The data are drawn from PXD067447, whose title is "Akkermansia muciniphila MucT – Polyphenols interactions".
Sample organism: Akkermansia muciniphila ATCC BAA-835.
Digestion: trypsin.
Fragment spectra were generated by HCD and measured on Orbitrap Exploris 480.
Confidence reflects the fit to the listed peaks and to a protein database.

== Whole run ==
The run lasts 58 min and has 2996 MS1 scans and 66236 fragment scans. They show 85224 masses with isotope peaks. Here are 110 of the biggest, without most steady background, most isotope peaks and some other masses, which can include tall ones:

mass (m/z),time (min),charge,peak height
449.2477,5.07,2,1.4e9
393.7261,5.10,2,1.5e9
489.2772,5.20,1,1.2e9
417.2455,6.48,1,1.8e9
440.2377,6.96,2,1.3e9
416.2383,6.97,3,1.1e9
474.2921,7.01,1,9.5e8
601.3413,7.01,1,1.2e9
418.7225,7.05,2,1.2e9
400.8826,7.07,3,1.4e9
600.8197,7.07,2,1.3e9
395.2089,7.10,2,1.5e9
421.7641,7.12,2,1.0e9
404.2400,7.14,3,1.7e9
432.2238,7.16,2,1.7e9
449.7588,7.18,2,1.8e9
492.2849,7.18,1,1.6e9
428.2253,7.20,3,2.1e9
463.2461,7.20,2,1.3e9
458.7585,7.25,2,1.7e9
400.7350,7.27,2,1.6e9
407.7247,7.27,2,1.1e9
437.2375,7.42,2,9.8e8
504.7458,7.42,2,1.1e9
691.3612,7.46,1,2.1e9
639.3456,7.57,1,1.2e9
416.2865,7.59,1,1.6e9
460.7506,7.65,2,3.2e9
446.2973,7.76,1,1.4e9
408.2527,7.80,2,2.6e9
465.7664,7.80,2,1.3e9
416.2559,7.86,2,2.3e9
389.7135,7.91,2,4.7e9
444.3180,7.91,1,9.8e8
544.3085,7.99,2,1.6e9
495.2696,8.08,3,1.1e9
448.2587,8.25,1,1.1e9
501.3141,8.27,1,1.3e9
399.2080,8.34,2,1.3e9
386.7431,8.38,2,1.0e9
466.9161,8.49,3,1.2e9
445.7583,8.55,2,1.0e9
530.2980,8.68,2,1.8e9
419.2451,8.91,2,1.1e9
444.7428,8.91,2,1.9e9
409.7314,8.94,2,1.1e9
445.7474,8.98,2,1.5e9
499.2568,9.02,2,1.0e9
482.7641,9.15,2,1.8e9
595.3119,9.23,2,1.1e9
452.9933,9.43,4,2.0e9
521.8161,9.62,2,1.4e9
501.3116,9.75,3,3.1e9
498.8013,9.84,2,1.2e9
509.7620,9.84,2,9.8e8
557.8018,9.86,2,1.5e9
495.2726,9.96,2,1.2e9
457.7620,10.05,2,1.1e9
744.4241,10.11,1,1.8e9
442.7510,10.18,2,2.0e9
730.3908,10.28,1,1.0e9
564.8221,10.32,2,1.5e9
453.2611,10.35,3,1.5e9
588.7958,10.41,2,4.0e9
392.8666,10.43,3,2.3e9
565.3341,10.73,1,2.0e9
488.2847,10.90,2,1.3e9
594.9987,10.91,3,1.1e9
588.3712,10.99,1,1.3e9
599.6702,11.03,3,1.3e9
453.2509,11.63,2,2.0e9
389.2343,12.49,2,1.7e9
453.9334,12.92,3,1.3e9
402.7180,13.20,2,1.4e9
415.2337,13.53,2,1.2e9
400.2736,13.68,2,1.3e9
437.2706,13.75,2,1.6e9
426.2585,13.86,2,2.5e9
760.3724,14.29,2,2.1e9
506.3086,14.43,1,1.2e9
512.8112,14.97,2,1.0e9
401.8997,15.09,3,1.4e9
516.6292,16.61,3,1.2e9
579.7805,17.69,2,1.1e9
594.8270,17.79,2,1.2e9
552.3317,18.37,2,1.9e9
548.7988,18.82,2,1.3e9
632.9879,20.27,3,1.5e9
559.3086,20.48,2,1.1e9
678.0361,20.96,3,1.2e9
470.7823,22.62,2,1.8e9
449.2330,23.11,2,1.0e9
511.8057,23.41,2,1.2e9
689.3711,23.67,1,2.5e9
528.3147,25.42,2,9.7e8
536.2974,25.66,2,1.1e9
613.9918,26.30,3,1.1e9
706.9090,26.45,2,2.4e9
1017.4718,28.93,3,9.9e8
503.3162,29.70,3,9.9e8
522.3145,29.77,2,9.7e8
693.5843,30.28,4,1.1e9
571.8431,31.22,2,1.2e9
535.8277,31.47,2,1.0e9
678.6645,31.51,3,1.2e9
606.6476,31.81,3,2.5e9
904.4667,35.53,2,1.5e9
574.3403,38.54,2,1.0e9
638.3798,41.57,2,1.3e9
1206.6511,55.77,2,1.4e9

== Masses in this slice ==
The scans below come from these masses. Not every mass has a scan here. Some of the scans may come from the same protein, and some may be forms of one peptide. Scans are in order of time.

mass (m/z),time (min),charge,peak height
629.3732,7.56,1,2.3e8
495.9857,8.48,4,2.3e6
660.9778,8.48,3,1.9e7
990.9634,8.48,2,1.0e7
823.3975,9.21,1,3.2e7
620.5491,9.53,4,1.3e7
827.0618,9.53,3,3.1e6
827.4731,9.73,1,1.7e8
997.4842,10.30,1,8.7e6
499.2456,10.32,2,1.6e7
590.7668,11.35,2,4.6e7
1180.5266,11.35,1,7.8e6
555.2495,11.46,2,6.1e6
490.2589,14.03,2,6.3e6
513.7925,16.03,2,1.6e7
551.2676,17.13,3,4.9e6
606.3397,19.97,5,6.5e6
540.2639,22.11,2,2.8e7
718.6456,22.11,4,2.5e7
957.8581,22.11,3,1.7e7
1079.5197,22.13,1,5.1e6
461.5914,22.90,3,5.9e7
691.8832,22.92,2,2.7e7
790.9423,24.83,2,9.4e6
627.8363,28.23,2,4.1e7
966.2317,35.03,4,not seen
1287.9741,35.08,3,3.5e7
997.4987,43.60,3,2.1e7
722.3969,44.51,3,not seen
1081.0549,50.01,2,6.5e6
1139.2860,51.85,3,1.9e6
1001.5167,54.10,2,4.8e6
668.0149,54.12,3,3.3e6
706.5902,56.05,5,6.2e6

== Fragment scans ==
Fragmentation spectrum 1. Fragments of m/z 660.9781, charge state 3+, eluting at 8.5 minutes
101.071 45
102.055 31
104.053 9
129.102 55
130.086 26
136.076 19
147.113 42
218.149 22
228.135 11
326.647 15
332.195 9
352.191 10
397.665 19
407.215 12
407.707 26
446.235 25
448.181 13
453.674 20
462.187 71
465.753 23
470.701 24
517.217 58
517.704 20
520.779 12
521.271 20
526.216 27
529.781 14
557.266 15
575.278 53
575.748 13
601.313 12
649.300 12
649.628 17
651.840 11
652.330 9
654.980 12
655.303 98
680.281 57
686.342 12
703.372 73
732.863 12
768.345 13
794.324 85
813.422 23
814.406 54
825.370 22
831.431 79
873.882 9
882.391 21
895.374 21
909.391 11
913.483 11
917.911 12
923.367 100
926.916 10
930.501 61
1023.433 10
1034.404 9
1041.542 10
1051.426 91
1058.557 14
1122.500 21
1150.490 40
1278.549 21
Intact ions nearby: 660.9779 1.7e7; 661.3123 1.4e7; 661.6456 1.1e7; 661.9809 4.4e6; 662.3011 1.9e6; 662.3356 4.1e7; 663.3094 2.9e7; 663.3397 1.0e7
First choice: MRNDYNEQVQKENNAK [very strong, 99%]
Matched peaks: immonium Q 101.07, immonium E 102.06, immonium M 104.05, y1-H2O 129.10, y1-NH3 130.09, immonium Y 136.08, y1 147.11, y2 218.15, int. QV 228.14, y3 332.20, y6(2+) 352.19, b6(2+) 397.67, y7-H2O(2+) 407.22, y7-NH3(2+) 407.71, y4 446.24, b7-NH3(2+) 453.67, b7(2+) 462.19, y8(2+) 465.75, b4 517.22, b8-NH3(2+) 517.70, y9-H2O(2+) 520.78, y9-NH3(2+) 521.27, b8(2+) 526.22, y9(2+) 529.78, y5-H2O 557.27, y5 575.28, b9(2+) 575.75, prec-H2O(3+) 654.98, prec-NH3(3+) 655.30, b5 680.28, y6-NH3 686.34, y6 703.37, y12(2+) 732.86, b12(2+) 768.35, b6 794.32, y7-H2O 813.42, y7-NH3 814.41, b13(2+) 825.37, y7 831.43, b14-NH3(2+) 873.88, b14(2+) 882.39, a7 895.37, b15-NH3(2+) 909.39, b15(2+) 917.91, b7 923.37, y8 930.50, a8 1023.43, b8-NH3 1034.40, b8 1051.43, y9 1058.56, a9 1122.50, b9 1150.49, b10 1278.55

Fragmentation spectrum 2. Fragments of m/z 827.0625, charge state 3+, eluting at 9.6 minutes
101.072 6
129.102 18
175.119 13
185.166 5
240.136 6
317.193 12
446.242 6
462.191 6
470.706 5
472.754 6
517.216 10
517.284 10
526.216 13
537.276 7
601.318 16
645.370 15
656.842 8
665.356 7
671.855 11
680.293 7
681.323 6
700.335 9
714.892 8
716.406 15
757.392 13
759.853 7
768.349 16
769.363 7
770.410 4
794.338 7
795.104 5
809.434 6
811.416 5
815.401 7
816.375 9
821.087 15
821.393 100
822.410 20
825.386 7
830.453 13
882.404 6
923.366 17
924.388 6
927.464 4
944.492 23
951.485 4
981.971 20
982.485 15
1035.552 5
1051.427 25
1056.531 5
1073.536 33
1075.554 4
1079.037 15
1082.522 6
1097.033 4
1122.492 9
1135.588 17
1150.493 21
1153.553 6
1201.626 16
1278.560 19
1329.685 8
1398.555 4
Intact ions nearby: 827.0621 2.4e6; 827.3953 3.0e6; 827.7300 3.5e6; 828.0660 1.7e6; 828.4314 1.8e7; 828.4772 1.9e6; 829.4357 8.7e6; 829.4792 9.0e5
Relative to scan 1, the neutral mass is about 498.25 Da heavier. Shared peaks include scan 1's b7(2+), b8, b8(2+), b9, b10, b12(2+), b13(2+) and b14(2+). Moved by the same mass: that scan's y1 to 645.37 (y6 here), y2 to 716.41 (y7 here), y3 to 830.45 (y8 here), y4 to 944.49 (y9 here), y5 to 1073.54 (y10 here).
First choice: MRNDYNEQVQKENNAKAEAAR [very strong, 99%]
Matched peaks: immonium Q 101.07, y1 175.12, y3 317.19, y4 446.24, b7(2+) 462.19, y9(2+) 472.75, b4 517.22, b8(2+) 526.22, y10(2+) 537.28, y11(2+) 601.32, y6 645.37, y12-NH3(2+) 656.84, y12(2+) 665.36, b5 680.29, y13(2+) 714.89, y7 716.41, b12(2+) 768.35, y14-NH3(2+) 770.41, b6 794.34, b13-H2O(2+) 816.38, prec-NH3(3+) 821.39, b13(2+) 825.39, y8 830.45, b14(2+) 882.40, b7 923.37, y9-NH3 927.46, y9 944.49, b16(2+) 981.97, b8 1051.43, y10 1073.54, b9 1150.49, y11 1201.63, b10 1278.56, y12 1329.69

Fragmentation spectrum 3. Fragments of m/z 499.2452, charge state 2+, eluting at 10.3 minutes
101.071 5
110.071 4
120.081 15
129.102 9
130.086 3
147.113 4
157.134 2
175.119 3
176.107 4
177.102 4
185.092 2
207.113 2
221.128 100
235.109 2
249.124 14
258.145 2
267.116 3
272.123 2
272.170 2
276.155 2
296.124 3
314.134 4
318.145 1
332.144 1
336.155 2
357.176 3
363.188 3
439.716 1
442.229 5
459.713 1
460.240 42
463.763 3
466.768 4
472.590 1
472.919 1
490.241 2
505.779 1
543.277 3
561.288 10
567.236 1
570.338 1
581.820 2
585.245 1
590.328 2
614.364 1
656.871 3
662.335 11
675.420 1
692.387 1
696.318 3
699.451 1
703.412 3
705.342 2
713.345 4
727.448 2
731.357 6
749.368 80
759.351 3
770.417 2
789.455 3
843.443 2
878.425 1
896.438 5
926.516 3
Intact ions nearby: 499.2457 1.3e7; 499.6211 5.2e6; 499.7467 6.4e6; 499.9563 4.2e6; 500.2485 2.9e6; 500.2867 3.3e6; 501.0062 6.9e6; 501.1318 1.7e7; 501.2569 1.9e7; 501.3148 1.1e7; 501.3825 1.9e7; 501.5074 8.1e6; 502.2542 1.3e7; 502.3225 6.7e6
First choice: TFSTTPSEK [very strong, 99%]
Matched peaks: immonium F 120.08, y1-H2O 129.10, y1-NH3 130.09, y1 147.11, int. PS 185.09, int. FS-CO 207.11, a2 221.13, int. FS 235.11, b2 249.12, y2-H2O 258.15, y2 276.16, int. PSE-H2O 296.12, int. PSE 314.13, b3-H2O 318.15, b3 336.16, y3 363.19, y8-H2O(2+) 439.72, y4-H2O 442.23, y4 460.24, prec-H2O(2+) 490.24, y5-H2O 543.28, y5 561.29, y6 662.34, y7-H2O 731.36, y7 749.37, y8-H2O 878.43, y8 896.44

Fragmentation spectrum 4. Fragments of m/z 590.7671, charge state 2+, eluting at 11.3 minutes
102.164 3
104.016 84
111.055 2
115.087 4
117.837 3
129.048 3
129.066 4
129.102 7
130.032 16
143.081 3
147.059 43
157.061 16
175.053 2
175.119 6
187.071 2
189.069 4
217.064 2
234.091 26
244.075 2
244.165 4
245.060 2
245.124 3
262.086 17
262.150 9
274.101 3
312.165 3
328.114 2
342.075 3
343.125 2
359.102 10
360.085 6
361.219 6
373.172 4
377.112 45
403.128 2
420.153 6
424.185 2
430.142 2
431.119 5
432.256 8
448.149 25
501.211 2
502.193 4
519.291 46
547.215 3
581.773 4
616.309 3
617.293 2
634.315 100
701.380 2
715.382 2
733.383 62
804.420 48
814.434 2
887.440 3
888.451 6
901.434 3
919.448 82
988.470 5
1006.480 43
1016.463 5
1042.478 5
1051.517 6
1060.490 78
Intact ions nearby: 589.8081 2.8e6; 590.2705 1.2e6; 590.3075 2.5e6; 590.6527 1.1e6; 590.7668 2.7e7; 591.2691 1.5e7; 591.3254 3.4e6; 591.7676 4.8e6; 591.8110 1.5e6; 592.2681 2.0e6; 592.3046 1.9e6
First choice: C(pam)SDAVDSAVSR [strong, 90%]
Matched peaks: a1 147.06, y1 175.12, int. DA 187.07, a2 234.09, b2-H2O 244.08, y2-NH3 245.12, b2 262.09, y2 262.15, int. SDA 274.10, b3-H2O 359.10, y3 361.22, int. SDAV 373.17, b3 377.11, a4 420.15, b4-H2O 430.14, y4 432.26, b4 448.15, y5 519.29, b5 547.22, y6-H2O 616.31, y6-NH3 617.29, y6 634.32, y7 733.38, y8 804.42, y9-H2O 901.43, y9 919.45, y10-H2O 988.47, y10 1006.48

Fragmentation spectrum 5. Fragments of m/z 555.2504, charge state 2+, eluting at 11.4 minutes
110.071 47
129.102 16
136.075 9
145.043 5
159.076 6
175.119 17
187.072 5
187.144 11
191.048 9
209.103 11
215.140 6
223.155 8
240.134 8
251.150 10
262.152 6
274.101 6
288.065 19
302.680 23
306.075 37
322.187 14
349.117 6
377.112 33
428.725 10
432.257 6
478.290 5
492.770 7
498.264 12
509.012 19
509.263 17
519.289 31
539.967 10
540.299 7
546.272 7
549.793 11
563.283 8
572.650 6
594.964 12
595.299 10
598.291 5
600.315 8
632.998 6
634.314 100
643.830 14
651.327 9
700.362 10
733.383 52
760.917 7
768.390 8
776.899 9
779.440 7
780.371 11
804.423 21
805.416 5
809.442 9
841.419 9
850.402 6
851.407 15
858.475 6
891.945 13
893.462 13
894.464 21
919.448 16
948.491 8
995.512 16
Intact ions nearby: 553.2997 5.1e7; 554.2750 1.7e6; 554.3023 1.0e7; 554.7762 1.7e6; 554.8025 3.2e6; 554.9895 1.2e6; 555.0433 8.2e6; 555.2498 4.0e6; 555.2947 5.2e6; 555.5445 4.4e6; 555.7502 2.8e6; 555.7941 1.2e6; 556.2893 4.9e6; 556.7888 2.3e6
Against scan 4, the neutral mass is about 71.03 Da lighter. The peaks in common include scan 4's y1, y2, y4, y5, y6, y7, y8 and y9. Shifted by that mass: that scan's b2 to 191.05, b3 to 306.08, b4 to 377.11.
First choice: CSDAVDSAVSR [very strong, 99%]
Matched peaks: y1 175.12, b2 191.05, y2 262.15, int. SDA 274.10, b3-H2O 288.07, b3 306.08, a4 349.12, b4 377.11, y4 432.26, y5 519.29, y6 634.31, y7 733.38, y8 804.42, y9 919.45

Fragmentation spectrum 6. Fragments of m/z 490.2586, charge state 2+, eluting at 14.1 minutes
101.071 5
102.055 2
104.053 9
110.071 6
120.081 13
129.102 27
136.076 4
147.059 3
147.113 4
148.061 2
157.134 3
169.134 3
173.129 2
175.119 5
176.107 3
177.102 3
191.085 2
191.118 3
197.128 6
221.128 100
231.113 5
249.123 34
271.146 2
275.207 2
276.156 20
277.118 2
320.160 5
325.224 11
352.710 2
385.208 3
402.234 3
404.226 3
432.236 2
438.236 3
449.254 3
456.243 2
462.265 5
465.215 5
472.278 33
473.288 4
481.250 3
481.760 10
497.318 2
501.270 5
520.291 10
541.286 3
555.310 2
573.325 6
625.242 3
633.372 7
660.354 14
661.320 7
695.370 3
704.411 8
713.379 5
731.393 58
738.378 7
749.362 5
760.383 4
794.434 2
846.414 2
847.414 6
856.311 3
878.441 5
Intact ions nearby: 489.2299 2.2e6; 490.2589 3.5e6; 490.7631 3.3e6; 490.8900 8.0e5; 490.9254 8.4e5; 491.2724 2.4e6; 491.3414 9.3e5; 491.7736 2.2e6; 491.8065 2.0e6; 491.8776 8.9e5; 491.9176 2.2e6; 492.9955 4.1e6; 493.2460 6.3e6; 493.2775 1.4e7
First choice: TFASTPVKE [very strong, 99%]
Matched peaks: immonium E 102.06, immonium F 120.08, y1 148.06, int. PV-CO 169.13, int. PV 197.13, a2 221.13, b2-H2O 231.11, b2 249.12, y2 276.16, b3 320.16, int. PVK 325.22, int. STPV 385.21, y4 472.28, prec-H2O(2+) 481.25, y5-H2O 555.31, y5 573.33, y6 660.35, y7-H2O 713.38, y7 731.39

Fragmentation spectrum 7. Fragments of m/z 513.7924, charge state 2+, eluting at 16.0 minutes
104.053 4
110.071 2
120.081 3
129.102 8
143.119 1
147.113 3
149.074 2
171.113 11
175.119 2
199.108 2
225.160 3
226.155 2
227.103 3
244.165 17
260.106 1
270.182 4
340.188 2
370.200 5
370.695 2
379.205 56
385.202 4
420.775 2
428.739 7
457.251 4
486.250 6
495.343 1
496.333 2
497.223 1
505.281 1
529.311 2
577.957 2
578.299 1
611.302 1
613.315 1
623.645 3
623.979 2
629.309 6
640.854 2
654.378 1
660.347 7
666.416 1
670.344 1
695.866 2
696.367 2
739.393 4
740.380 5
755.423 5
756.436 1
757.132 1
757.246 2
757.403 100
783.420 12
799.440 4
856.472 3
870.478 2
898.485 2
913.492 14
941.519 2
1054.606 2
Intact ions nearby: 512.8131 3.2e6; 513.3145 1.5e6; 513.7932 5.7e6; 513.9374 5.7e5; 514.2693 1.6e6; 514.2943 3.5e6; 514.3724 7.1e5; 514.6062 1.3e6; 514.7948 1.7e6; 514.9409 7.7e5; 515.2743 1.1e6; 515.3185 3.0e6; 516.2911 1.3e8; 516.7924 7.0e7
First choice: no confident match

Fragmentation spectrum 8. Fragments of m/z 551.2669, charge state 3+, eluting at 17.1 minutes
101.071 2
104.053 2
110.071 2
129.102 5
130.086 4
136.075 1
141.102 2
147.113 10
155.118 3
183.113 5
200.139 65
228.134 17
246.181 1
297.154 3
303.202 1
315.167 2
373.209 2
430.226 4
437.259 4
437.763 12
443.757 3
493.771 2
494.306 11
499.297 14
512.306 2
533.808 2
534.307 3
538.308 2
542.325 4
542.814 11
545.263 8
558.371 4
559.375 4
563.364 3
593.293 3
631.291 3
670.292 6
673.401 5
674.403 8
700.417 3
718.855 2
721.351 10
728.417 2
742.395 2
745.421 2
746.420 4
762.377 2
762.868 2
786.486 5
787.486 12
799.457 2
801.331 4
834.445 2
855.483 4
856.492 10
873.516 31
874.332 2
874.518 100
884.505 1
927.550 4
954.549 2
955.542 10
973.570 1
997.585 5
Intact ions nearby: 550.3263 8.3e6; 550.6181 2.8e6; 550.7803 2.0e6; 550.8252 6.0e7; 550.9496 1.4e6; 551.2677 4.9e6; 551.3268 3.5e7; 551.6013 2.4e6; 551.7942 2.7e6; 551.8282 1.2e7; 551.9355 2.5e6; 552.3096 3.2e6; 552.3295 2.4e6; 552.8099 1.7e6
First choice: QSSNRNMLGAYGPEK [strong, 90%]
Matched peaks: a1 101.07, immonium M 104.05, y1-H2O 129.10, y1-NH3 130.09, immonium Y 136.08, y1 147.11, y5(2+) 297.15, y3 373.21, y4 430.23, prec-H2O(3+) 545.26, y5 593.29, b12-H2O(2+) 631.29, b6-NH3 670.29, y13(2+) 718.86, y7 721.35, y14(2+) 762.38, b7-NH3 801.33, y8 834.45
Probably co-isolated: NISIDRVGVK (2+, m/z 550.82): b2 228.13, y2 246.18, y3 303.20, b3 315.17, y5 558.37, y6 673.40, y7 786.49, y8 873.52

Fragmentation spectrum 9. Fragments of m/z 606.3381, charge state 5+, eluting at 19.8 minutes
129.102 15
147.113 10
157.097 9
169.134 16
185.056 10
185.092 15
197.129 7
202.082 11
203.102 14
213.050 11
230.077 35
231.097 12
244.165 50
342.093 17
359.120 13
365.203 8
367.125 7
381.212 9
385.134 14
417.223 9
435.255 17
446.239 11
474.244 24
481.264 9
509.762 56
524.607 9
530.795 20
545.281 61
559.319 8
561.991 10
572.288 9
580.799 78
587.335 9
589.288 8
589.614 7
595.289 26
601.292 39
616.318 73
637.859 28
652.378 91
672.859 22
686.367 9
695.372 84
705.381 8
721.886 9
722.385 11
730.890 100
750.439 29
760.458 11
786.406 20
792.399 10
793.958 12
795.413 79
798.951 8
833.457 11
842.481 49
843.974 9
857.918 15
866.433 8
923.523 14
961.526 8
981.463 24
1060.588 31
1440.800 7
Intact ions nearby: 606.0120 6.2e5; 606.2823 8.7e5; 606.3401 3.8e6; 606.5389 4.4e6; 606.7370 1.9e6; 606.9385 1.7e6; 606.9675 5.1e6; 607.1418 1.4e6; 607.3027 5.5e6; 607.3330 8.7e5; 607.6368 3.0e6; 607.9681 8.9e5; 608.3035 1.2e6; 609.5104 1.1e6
First choice: RHAPATAQNAAAAIPSPVPATRPAQAPAVPK [strong, 90%]
Matched peaks: y1-H2O 129.10, y1 147.11, int. PS-CO 157.10, int. PV-CO 169.13, int. PS 185.09, int. PV 197.13, y2 244.17, b3 365.20, int. PSPV 381.21, b8(2+) 417.22, y13(3+) 435.26, b9(2+) 474.24, b15(3+) 481.26, b10(2+) 509.76, b11(2+) 545.28, y17(3+) 561.99, b12-NH3(2+) 572.29, b12(2+) 580.80, b13(2+) 616.32, y13(2+) 652.38, b14(2+) 672.86, b7 705.38, y15(2+) 750.44, y16(2+) 793.96, y17(2+) 842.48

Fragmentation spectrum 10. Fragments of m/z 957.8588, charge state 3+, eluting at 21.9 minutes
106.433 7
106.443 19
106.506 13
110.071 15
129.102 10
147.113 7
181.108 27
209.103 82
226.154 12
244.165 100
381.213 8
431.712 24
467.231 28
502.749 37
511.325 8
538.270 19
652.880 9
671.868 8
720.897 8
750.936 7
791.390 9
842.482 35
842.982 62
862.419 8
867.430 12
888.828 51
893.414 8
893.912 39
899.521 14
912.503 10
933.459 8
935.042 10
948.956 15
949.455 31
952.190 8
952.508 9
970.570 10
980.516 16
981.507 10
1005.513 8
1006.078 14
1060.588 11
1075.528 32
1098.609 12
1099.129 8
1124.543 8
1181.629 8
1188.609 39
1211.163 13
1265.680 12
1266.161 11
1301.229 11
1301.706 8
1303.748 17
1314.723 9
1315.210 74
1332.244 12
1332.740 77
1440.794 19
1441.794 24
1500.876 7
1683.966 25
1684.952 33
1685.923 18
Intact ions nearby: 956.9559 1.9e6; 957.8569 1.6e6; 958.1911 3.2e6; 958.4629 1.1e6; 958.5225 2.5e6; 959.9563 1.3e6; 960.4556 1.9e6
Compared with scan 9, the neutral mass is about 156.10 Da lighter. Shared peaks include scan 9's y1, y2 and y17(2+). Moved by the same mass, divided by the ion's charge: that scan's b3 to 209.10 (b2 here), b10(2+) to 431.71 (b9(2+) here), b11(2+) to 467.23 (b10(2+) here), b12(2+) to 502.75 (b11(2+) here), b13(2+) to 538.27 (b12(2+) here).
First choice: HAPATAQNAAAAIPSPVPATRPAQAPAVPK [strong, 90%]
Matched peaks: immonium H 110.07, y1-H2O 129.10, y1 147.11, a2 181.11, b2 209.10, y2-H2O 226.15, y2 244.17, int. PSPV 381.21, b9(2+) 431.71, b10(2+) 467.23, b11(2+) 502.75, y5 511.33, b12(2+) 538.27, b8 791.39, y17(2+) 842.48, y17(2+)+i 842.98, b9 862.42, b10 933.46, prec-NH3(3+) 952.19, b12 1075.53, b13 1188.61, y13 1303.75, b28(2+) 1314.72, y28(2+) 1332.24, y17 1683.97

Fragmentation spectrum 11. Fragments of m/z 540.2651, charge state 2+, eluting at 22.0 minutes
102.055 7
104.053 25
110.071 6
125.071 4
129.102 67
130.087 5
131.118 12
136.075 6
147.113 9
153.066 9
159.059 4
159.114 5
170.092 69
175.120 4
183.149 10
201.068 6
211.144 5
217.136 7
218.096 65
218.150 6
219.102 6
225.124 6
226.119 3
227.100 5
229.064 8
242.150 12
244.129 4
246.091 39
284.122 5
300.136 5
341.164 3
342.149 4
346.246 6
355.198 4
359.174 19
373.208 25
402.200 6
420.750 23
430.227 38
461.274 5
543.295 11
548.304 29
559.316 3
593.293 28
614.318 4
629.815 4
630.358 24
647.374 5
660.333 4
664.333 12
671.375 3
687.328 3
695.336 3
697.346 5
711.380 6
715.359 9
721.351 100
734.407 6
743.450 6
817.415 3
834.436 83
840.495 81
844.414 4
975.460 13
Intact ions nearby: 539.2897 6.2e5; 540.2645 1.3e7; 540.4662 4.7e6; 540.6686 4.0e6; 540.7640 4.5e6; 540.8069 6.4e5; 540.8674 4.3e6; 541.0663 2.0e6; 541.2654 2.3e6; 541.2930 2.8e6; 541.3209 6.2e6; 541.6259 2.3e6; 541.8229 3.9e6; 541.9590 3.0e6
Against scan 8, the neutral mass is about 572.26 Da lighter. Shared peaks include that scan's y1, y3, y4, y5, y7 and y8.
First choice: NMLGAYGPEK [very strong, 99%]
Matched peaks: immonium E 102.06, immonium M 104.05, y1-H2O 129.10, y1-NH3 130.09, immonium Y 136.08, y1 147.11, a2 218.10, int. PE 227.10, b2-NH3 229.06, int. LGA 242.15, b2 246.09, int. GPE 284.12, b3-H2O 341.16, b3-NH3 342.15, y3-H2O 355.20, b3 359.17, y3 373.21, y4 430.23, y5 593.29, y6 664.33, y7 721.35, y8-NH3 817.42, y8 834.44

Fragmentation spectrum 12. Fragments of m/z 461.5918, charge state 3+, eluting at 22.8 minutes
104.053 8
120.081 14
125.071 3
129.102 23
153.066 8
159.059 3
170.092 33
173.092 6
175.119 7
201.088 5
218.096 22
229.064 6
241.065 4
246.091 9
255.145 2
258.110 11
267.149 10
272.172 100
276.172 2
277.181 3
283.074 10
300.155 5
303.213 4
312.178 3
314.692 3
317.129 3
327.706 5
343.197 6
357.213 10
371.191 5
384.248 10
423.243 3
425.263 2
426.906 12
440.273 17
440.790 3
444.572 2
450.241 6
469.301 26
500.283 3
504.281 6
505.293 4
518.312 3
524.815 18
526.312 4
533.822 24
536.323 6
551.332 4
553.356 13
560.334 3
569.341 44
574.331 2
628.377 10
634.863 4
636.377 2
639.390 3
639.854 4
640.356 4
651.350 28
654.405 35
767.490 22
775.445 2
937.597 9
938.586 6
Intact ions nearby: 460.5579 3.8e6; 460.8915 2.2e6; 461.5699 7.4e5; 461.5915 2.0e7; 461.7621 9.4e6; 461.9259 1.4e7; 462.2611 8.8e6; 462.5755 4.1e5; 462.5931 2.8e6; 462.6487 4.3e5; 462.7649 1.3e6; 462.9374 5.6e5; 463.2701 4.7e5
First choice: NMAEGLLTLHRK [very strong, 99%]
Matched peaks: immonium M 104.05, y1-H2O 129.10, int. AE-CO 173.09, int. AE 201.09, a2 218.10, b2-NH3 229.06, b2 246.09, int. AEG 258.11, y4(2+) 277.18, int. EGL 300.16, y2 303.21, b3 317.13, y5(2+) 327.71, int. AEGL 371.19, y6(2+) 384.25, y3-NH3 423.24, y3 440.27, y7(2+) 440.79, y8(2+) 469.30, y9-H2O(2+) 524.82, y9(2+) 533.82, y4 553.36, y10-H2O(2+) 560.33, y10(2+) 569.34, y11(2+) 634.86, y5 654.41, y6 767.49, y8 937.60
Probably co-isolated: FFKLDPR (2+, m/z 461.76): y1 175.12, y2 272.17, y4 500.28, b4 536.32, y5 628.38, b5 651.35, y6 775.45

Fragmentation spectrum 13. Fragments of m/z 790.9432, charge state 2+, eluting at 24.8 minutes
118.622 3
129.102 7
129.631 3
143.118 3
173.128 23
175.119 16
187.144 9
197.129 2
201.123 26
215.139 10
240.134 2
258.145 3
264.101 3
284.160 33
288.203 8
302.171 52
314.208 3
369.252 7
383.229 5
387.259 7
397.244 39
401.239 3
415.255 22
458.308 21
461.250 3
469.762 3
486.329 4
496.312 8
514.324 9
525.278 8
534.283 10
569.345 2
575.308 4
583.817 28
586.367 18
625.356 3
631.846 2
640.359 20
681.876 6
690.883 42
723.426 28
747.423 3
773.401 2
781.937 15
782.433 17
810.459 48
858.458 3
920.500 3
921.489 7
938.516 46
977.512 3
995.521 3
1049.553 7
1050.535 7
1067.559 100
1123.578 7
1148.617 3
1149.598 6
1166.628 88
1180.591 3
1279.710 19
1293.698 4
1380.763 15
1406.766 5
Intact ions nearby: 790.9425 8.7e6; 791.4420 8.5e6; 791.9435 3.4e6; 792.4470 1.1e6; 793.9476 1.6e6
First choice: SLTIVEQSHQGLLR [very strong, 99%]
Matched peaks: a2 173.13, y1 175.12, int. LT-CO 187.14, int. LT-H2O 197.13, b2 201.12, int. LT 215.14, b3-H2O 284.16, y2 288.20, b3 302.17, int. TIV 314.21, a4 387.26, b4-H2O 397.24, b4 415.26, y4 458.31, y8-NH3(2+) 461.25, y8(2+) 469.76, a5 486.33, b5-H2O 496.31, b5 514.32, y9-H2O(2+) 525.28, y9(2+) 534.28, y5-NH3 569.35, y10-NH3(2+) 575.31, y10(2+) 583.82, y5 586.37, b6-H2O 625.36, y11-NH3(2+) 631.85, y11(2+) 640.36, y12-H2O(2+) 681.88, y12(2+) 690.88, y6 723.43, y13(2+) 747.42, prec-H2O(2+) 781.94, prec-NH3(2+) 782.43, y7 810.46, b8 858.46, y8-H2O 920.50, y8-NH3 921.49, y8 938.52, b9-H2O 977.51, b9 995.52, y9-H2O 1049.55, y9-NH3 1050.54, y9 1067.56, b10 1123.58, y10-H2O 1148.62, y10-NH3 1149.60, y10 1166.63, b11 1180.59, y11 1279.71, y12 1380.76, b13 1406.77

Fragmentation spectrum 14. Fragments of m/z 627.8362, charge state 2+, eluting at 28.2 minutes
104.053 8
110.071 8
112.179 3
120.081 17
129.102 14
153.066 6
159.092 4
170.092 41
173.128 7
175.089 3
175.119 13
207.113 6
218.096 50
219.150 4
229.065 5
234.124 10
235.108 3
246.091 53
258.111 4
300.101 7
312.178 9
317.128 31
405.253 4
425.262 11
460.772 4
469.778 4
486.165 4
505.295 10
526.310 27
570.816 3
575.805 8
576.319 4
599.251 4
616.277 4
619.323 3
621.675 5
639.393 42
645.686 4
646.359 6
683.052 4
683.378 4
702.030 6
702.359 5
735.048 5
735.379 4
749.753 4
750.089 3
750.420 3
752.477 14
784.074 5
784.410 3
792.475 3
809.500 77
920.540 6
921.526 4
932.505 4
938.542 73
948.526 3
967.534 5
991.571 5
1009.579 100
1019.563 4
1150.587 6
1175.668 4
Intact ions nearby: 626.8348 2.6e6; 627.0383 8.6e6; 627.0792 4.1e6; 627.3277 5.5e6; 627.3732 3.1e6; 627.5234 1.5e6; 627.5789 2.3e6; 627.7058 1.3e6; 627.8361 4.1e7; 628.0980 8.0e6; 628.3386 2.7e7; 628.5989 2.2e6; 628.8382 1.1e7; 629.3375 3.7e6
Against scan 12, this peptide measures about 128.10 Da lighter. Recurring here: scan 12's b2 and b3. Shifted by that mass: scan 12's y2 to 175.12 (y1 here), y3 to 312.18 (y2 here), y4 to 425.26 (y3 here), y5 to 526.31 (y4 here), y6 to 639.39 (y5 here).
First choice: NMAEGLLTLHR [very strong, 99%]
Matched peaks: immonium M 104.05, immonium H 110.07, y1 175.12, a2 218.10, b2-NH3 229.07, b2 246.09, int. AEG 258.11, b3-NH3 300.10, y2 312.18, b3 317.13, y7(2+) 405.25, y3 425.26, y8-H2O(2+) 460.77, y8(2+) 469.78, b5-NH3 486.17, y9(2+) 505.30, y4 526.31, y10(2+) 570.82, b6-NH3 599.25, b6 616.28, prec-NH3(2+) 619.32, y5 639.39, y6 752.48, y7-NH3 792.48, y7 809.50, y8-H2O 920.54, y8 938.54, y9-H2O 991.57, y9 1009.58

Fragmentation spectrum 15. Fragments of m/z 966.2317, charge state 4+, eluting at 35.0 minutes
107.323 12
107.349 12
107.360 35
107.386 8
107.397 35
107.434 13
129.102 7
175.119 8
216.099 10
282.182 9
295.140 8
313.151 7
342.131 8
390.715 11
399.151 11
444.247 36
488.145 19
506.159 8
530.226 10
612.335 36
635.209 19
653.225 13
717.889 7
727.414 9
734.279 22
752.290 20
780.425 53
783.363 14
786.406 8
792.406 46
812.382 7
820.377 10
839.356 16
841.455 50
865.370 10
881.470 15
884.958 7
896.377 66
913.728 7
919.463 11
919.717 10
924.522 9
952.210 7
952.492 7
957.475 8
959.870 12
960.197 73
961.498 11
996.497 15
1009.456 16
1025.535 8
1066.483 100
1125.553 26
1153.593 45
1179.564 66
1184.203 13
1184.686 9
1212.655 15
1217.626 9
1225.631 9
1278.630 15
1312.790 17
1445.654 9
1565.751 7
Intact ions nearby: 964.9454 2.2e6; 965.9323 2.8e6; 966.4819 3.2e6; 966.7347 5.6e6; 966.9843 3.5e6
First choice: ALRVESANPSQPLALTEVEAYGPEDVEDTPAPAPAEK [strong, 90%]
Matched peaks: y1-H2O 129.10, int. PLA 282.18, int. PSQ-H2O 295.14, int. PSQ 313.15, int. PED 342.13, y8(2+) 390.72, int. GPED 399.15, y4 444.25, y6 612.34, b14(2+) 717.89, b7 727.41, y8 780.43, y15(2+) 783.36, b8 841.46, y9 881.47, y10 996.50, b10 1025.54, y11 1125.55, b11 1153.59, y15 1565.75
Probably co-isolated: ETGCDFVIGLGGGSSMDSAK (2+, m/z 965.93): b5 506.16, b6 653.23, b7 752.29, y9 839.36, b8 865.37, y10 896.38, y11 1009.46, y12 1066.48, y13 1179.56, y14 1278.63

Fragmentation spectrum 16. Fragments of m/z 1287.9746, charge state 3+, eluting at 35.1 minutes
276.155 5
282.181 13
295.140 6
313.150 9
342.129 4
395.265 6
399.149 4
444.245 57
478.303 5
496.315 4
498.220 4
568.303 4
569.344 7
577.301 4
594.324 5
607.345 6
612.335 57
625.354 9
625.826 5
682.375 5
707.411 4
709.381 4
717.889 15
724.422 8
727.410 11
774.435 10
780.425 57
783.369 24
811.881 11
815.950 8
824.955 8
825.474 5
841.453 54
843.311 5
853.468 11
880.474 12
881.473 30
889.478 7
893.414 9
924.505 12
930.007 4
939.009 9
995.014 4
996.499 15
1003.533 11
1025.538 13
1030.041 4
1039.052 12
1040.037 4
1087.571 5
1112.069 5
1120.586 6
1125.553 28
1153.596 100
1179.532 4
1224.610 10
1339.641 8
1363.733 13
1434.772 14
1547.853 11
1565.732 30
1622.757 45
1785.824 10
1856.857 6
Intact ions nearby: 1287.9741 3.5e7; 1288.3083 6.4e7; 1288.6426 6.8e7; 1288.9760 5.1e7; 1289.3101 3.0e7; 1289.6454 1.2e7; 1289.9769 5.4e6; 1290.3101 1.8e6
Same neutral mass as scan 15, at another charge and at about the same time. Shared peaks include that scan's y4, y6, y8, y9, y10, y11, y15 and y15(2+).
First choice: ALRVESANPSQPLALTEVEAYGPEDVEDTPAPAPAEK [very strong, 99%]
Matched peaks: y2 276.16, int. PLA 282.18, int. PSQ-H2O 295.14, int. PSQ 313.15, int. PED 342.13, int. PLAL 395.27, int. GPED 399.15, y4 444.25, int. PLALT 496.32, b5 569.34, b11(2+) 577.30, y6-H2O 594.32, y6 612.34, int. PLALTE 625.35, b12(2+) 625.83, b13(2+) 682.38, b14-NH3(2+) 709.38, b14(2+) 717.89, b7 727.41, b15(2+) 774.44, y8 780.43, y15(2+) 783.37, y16(2+) 811.88, b16-H2O(2+) 815.95, b16(2+) 824.96, b8 841.45, b17-H2O(2+) 880.47, y9 881.47, b17(2+) 889.48, y17(2+) 893.41, b18-H2O(2+) 930.01, b18(2+) 939.01, b19-NH3(2+) 995.01, y10 996.50, b19(2+) 1003.53, b10 1025.54, b20-H2O(2+) 1030.04, b20(2+) 1039.05, b21-NH3(2+) 1112.07, b21(2+) 1120.59, y11 1125.55, b11 1153.60, y12 1224.61, y13 1339.64, b13 1363.73, b14 1434.77, b15 1547.85, y15 1565.73, y16 1622.76, y17 1785.82, y18 1856.86

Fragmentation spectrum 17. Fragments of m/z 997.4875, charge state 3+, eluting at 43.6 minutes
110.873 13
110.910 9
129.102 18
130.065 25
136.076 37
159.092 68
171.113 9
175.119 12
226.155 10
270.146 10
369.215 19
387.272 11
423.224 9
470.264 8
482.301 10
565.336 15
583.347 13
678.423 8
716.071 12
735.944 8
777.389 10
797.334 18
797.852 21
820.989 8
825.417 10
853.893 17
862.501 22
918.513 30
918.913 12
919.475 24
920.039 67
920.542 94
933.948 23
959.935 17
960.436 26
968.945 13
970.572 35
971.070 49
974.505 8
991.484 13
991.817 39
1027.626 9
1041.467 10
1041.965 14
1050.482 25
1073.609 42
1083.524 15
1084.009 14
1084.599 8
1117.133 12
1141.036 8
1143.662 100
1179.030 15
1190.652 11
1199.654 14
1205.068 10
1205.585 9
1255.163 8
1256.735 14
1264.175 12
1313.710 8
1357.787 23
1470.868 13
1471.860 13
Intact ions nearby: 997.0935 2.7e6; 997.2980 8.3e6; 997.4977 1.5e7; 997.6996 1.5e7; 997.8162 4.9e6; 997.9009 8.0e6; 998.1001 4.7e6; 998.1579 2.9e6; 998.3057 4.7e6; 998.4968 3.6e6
First choice: AYSFLKDALDFTMQRVEERENGSQR [weak, 60%]
Matched peaks: immonium Y 136.08, y1 175.12, b7 825.42, y15(2+) 933.95, prec-H2O(3+) 991.48, prec-NH3(3+) 991.82, y18(2+) 1083.52, y19(2+) 1141.04

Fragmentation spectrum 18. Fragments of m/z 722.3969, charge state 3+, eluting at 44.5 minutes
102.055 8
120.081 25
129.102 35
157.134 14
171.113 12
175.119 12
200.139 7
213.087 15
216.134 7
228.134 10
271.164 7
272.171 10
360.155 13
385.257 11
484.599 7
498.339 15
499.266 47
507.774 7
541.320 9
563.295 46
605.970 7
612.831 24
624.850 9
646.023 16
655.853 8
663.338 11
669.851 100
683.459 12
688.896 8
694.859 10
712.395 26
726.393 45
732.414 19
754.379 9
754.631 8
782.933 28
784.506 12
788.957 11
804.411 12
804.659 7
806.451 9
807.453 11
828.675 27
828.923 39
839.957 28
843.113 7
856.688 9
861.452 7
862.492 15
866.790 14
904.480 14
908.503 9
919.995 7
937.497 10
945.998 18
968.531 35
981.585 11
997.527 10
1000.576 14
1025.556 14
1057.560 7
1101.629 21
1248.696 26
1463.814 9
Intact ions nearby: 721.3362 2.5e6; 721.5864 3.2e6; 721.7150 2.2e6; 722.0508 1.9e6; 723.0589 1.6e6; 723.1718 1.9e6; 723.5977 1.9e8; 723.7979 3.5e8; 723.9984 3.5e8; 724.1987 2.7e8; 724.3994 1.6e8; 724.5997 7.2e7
First choice: LADMNTLPQISPQAALNLVR [weak, 60%]
Matched peaks: a2 157.13, y1 175.12, y9 981.59

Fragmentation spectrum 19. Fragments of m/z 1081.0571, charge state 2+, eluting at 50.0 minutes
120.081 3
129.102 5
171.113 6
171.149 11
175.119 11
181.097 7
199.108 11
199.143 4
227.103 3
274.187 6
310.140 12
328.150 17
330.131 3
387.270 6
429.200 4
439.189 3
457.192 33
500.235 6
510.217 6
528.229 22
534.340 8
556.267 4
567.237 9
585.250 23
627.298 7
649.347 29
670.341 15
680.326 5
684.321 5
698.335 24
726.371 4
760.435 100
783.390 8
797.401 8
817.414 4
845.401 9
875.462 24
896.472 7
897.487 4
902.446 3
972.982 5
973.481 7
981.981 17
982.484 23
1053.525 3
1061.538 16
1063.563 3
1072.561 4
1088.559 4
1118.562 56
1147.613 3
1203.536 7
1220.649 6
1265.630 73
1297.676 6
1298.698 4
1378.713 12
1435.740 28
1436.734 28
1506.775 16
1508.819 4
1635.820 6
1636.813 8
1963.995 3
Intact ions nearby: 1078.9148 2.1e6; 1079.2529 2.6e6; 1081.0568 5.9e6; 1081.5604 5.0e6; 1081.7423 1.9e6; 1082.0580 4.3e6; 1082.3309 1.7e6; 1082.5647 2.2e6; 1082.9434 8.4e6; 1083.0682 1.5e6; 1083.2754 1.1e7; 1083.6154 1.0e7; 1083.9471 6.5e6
First choice: VVPTEEAGIFGWDPEFIVR [very strong, 99%]
Matched peaks: immonium F 120.08, int. GI 171.11, a2 171.15, y1 175.12, int. PT-H2O 181.10, int. PT 199.11, b2 199.14, int. PE 227.10, y2 274.19, int. PTE-H2O 310.14, int. PTE 328.15, int. EEA 330.13, y3 387.27, int. PTEE 457.19, int. PTEEA 528.23, y4 534.34, int. PTEEAG 585.25, b7 726.37, y6 760.44, b8 783.39, y7 875.46, b9 896.47, y17-H2O(2+) 972.98, y17-H2O(2+)+i 973.48, y17(2+) 981.98, y17(2+)+i 982.48, y8 1061.54, y9 1118.56, y10 1265.63, y11 1378.71, y12 1435.74, y12+i 1436.73, y13 1506.78, y14 1635.82, y14+i 1636.81

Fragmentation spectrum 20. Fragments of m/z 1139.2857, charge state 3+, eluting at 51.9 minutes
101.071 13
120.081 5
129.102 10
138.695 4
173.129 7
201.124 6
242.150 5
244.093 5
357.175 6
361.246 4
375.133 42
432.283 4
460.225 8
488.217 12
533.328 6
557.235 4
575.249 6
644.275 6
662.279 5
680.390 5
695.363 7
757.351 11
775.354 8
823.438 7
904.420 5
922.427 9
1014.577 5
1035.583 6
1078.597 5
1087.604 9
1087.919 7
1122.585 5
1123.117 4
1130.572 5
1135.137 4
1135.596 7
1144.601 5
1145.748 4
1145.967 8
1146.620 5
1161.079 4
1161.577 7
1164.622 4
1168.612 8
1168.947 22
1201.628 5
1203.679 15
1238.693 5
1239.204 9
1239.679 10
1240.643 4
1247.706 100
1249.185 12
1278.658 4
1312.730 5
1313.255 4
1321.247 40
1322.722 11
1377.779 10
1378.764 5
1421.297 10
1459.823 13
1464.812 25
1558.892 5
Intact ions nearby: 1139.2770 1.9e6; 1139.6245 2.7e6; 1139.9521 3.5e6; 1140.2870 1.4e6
First choice: MDQISSLFPQLENIQLVGAKGPQQIFTATLK [very strong, 99%]
Matched peaks: immonium Q 101.07, immonium F 120.08, y1-H2O 129.10, int. IS-CO 173.13, int. IS 201.12, int. QI 242.15, int. DQ 244.09, int. DQI 357.18, y3 361.25, b3 375.13, y4 432.28, a4 460.23, b4 488.22, y5 533.33, b5-H2O 557.24, b5 575.25, b6-H2O 644.28, b6 662.28, y6 680.39, b7-H2O 757.35, b7 775.35, b8-H2O 904.42, b8 922.43, y28(3+) 1014.58, y20(2+) 1078.60, y21(2+) 1135.14, b21(2+) 1135.60, y11 1203.68, y23-H2O(2+) 1238.69, y23-NH3(2+) 1239.20, y23(2+) 1247.71, y24-NH3(2+) 1312.73, y24(2+) 1321.25, y25(2+) 1377.78, y26(2+) 1421.30, y14 1459.82, y27(2+) 1464.81, y15 1558.89

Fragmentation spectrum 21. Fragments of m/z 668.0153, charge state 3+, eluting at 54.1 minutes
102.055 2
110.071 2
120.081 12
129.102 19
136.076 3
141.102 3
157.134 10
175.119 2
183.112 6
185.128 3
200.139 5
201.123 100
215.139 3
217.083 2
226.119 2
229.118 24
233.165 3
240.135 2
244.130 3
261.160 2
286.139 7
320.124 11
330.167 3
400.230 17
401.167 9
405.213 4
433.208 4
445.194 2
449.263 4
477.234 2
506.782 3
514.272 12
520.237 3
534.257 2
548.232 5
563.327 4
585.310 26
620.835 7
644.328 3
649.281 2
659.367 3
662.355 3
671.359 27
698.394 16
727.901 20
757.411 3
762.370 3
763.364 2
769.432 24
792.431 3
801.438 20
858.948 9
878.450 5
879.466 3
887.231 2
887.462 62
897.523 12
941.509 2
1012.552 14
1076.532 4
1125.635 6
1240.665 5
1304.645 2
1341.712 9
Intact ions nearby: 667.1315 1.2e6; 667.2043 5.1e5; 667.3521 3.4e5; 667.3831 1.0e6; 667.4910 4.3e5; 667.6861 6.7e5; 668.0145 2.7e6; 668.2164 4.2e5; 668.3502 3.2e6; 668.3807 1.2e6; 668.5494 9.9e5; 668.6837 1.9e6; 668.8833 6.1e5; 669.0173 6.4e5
First choice: DLGDFITDLDKAIANPAGR [very strong, 99%]
Matched peaks: immonium F 120.08, int. AI-CO 157.13, y1 175.12, int. AI 185.13, int. KA 200.14, a2 201.12, int. IT 215.14, int. TD 217.08, int. PAG 226.12, b2 229.12, int. FI-CO 233.17, int. DK 244.13, int. FI 261.16, b3 286.14, int. GDF 320.12, int. ITD 330.17, y4 400.23, b4 401.17, int. LGDF 433.21, int. TDLD 445.19, y9(2+) 449.26, int. DFIT 477.23, y10(2+) 506.78, y5 514.27, a5 520.24, b5 548.23, y11(2+) 563.33, y6 585.31, y12(2+) 620.84, y13-H2O(2+) 662.36, y13(2+) 671.36, y7 698.39, y14(2+) 727.90, b7 762.37, y8 769.43, y15-H2O(2+) 792.43, y15(2+) 801.44, y16(2+) 858.95, y17-H2O(2+) 878.45, y17(2+) 887.46, y9 897.52, y10 1012.55, y11 1125.64, y12 1240.67, b12 1304.65, y13 1341.71

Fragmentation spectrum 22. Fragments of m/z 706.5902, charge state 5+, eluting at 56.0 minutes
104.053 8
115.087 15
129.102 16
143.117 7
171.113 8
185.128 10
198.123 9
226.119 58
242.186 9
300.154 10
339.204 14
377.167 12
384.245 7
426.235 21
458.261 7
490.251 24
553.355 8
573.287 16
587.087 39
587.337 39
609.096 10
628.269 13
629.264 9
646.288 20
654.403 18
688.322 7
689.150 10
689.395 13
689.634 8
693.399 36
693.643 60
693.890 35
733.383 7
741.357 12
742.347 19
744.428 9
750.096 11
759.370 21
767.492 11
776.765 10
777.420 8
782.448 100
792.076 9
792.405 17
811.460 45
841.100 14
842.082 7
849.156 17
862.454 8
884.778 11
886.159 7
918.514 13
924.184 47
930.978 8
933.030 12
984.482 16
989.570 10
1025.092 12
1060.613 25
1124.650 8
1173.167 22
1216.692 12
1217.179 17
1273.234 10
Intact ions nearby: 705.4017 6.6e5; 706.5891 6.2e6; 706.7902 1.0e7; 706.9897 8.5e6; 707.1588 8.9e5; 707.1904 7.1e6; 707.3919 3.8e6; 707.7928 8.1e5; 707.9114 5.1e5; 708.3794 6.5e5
Relative to scan 12, this peptide measures about 2146.16 Da heavier. The peaks in common include scan 12's y4, y5, y6 and y6(2+).
First choice: LADMNTLPQISPQAALNLVRNMAEGLLTLHRK [strong, 90%]
Matched peaks: immonium M 104.05, y1-H2O 129.10, int. GL-CO 143.12, int. GL 171.11, b2 185.13, int. PQ-CO 198.12, int. PQ 226.12, b3 300.15, int. LPQ 339.20, y6(2+) 384.25, int. NTLP 426.24, y4 553.36, b6-H2O 628.27, b6-NH3 629.26, b6 646.29, y5 654.40, b7-H2O 741.36, b7-NH3 742.35, y20(3+) 750.10, b7 759.37, y6 767.49, y21(3+) 782.45, y22(3+) 811.46, y23(3+) 849.16, y25(3+) 924.18, y16(2+) 933.03, b9 984.48, y17(2+) 989.57, y18(2+) 1025.09, y19(2+) 1060.61, y20(2+) 1124.65, y21(2+) 1173.17, y22(2+) 1216.69, y23(2+) 1273.23

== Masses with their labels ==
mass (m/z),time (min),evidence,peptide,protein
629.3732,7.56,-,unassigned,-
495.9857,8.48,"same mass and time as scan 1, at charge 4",MRNDYNEQVQKENNAK,Serine/threonine protein kinase (B2UM91)
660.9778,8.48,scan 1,MRNDYNEQVQKENNAK,Serine/threonine protein kinase (B2UM91)
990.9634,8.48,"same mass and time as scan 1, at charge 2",MRNDYNEQVQKENNAK,Serine/threonine protein kinase (B2UM91)
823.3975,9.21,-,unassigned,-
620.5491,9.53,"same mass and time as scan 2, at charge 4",MRNDYNEQVQKENNAKAEAAR,Serine/threonine protein kinase (B2UM91)
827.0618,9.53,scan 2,MRNDYNEQVQKENNAKAEAAR,Serine/threonine protein kinase (B2UM91)
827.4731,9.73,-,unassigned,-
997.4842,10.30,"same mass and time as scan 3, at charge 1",TFSTTPSEK,Serine/threonine protein kinase (B2UM91)
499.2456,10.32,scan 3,TFSTTPSEK,Serine/threonine protein kinase (B2UM91)
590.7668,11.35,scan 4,C(pam)SDAVDSAVSR,Serine/threonine protein kinase (B2UM91)
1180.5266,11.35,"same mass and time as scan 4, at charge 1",C(pam)SDAVDSAVSR,Serine/threonine protein kinase (B2UM91)
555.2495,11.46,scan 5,CSDAVDSAVSR,Serine/threonine protein kinase (B2UM91)
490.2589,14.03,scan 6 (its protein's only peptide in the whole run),TFASTPVKE,Lnb N-terminal periplasmic domain-containing protein (B2UP37) (rests on one peptide)
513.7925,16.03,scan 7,unassigned,-
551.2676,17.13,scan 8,QSSNRNMLGAYGPEK,Serine/threonine protein kinase (B2UM91)
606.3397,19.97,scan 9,RHAPATAQNAAAAIPSPVPATRPAQAPAVPK,Serine/threonine protein kinase (B2UM91)
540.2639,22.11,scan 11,NMLGAYGPEK,Serine/threonine protein kinase (B2UM91)
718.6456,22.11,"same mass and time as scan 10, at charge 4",HAPATAQNAAAAIPSPVPATRPAQAPAVPK,Serine/threonine protein kinase (B2UM91)
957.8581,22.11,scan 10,HAPATAQNAAAAIPSPVPATRPAQAPAVPK,Serine/threonine protein kinase (B2UM91)
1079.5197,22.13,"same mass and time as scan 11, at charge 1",NMLGAYGPEK,Serine/threonine protein kinase (B2UM91)
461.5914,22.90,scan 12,NMAEGLLTLHRK,Serine/threonine protein kinase (B2UM91)
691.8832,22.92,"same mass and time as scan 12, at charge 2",NMAEGLLTLHRK,Serine/threonine protein kinase (B2UM91)
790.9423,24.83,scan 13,SLTIVEQSHQGLLR,Serine/threonine protein kinase (B2UM91)
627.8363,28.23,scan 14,NMAEGLLTLHR,Serine/threonine protein kinase (B2UM91)
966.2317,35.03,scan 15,ALRVESANPSQPLALTEVEAYGPEDVEDTPAPAPAEK,Serine/threonine protein kinase (B2UM91)
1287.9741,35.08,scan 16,ALRVESANPSQPLALTEVEAYGPEDVEDTPAPAPAEK,Serine/threonine protein kinase (B2UM91)
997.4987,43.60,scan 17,AYSFLKDALDFTMQRVEERENGSQR (uncertain),"Uncharacterized protein (B2ULR9), if the peptide is right"
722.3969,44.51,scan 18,LADMNTLPQISPQAALNLVR (uncertain),"Serine/threonine protein kinase (B2UM91), if the peptide is right"
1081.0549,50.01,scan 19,VVPTEEAGIFGWDPEFIVR,Serine/threonine protein kinase (B2UM91)
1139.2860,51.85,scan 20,MDQISSLFPQLENIQLVGAKGPQQIFTATLK,Serine/threonine protein kinase (B2UM91)
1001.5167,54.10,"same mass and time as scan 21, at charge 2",DLGDFITDLDKAIANPAGR,Serine/threonine protein kinase (B2UM91)
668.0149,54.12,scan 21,DLGDFITDLDKAIANPAGR,Serine/threonine protein kinase (B2UM91)
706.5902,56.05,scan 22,LADMNTLPQISPQAALNLVRNMAEGLLTLHRK,Serine/threonine protein kinase (B2UM91)

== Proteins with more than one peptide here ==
- Scans 1, 2, 3, 4, 5, 8, 9, 10, 11, 12, 13, 14, 15, 16, 19, 20, 21 and 22: 16 peptides of Serine/threonine protein kinase (Amuc_0196, B2UM91). These scans cover residues 9-39, 49-81, 104-135, 224-234, 246-264, 318-338, 346-376, 396-410, 486-494 and 511-547 of its 547 residues. Scan 18 may belong here too.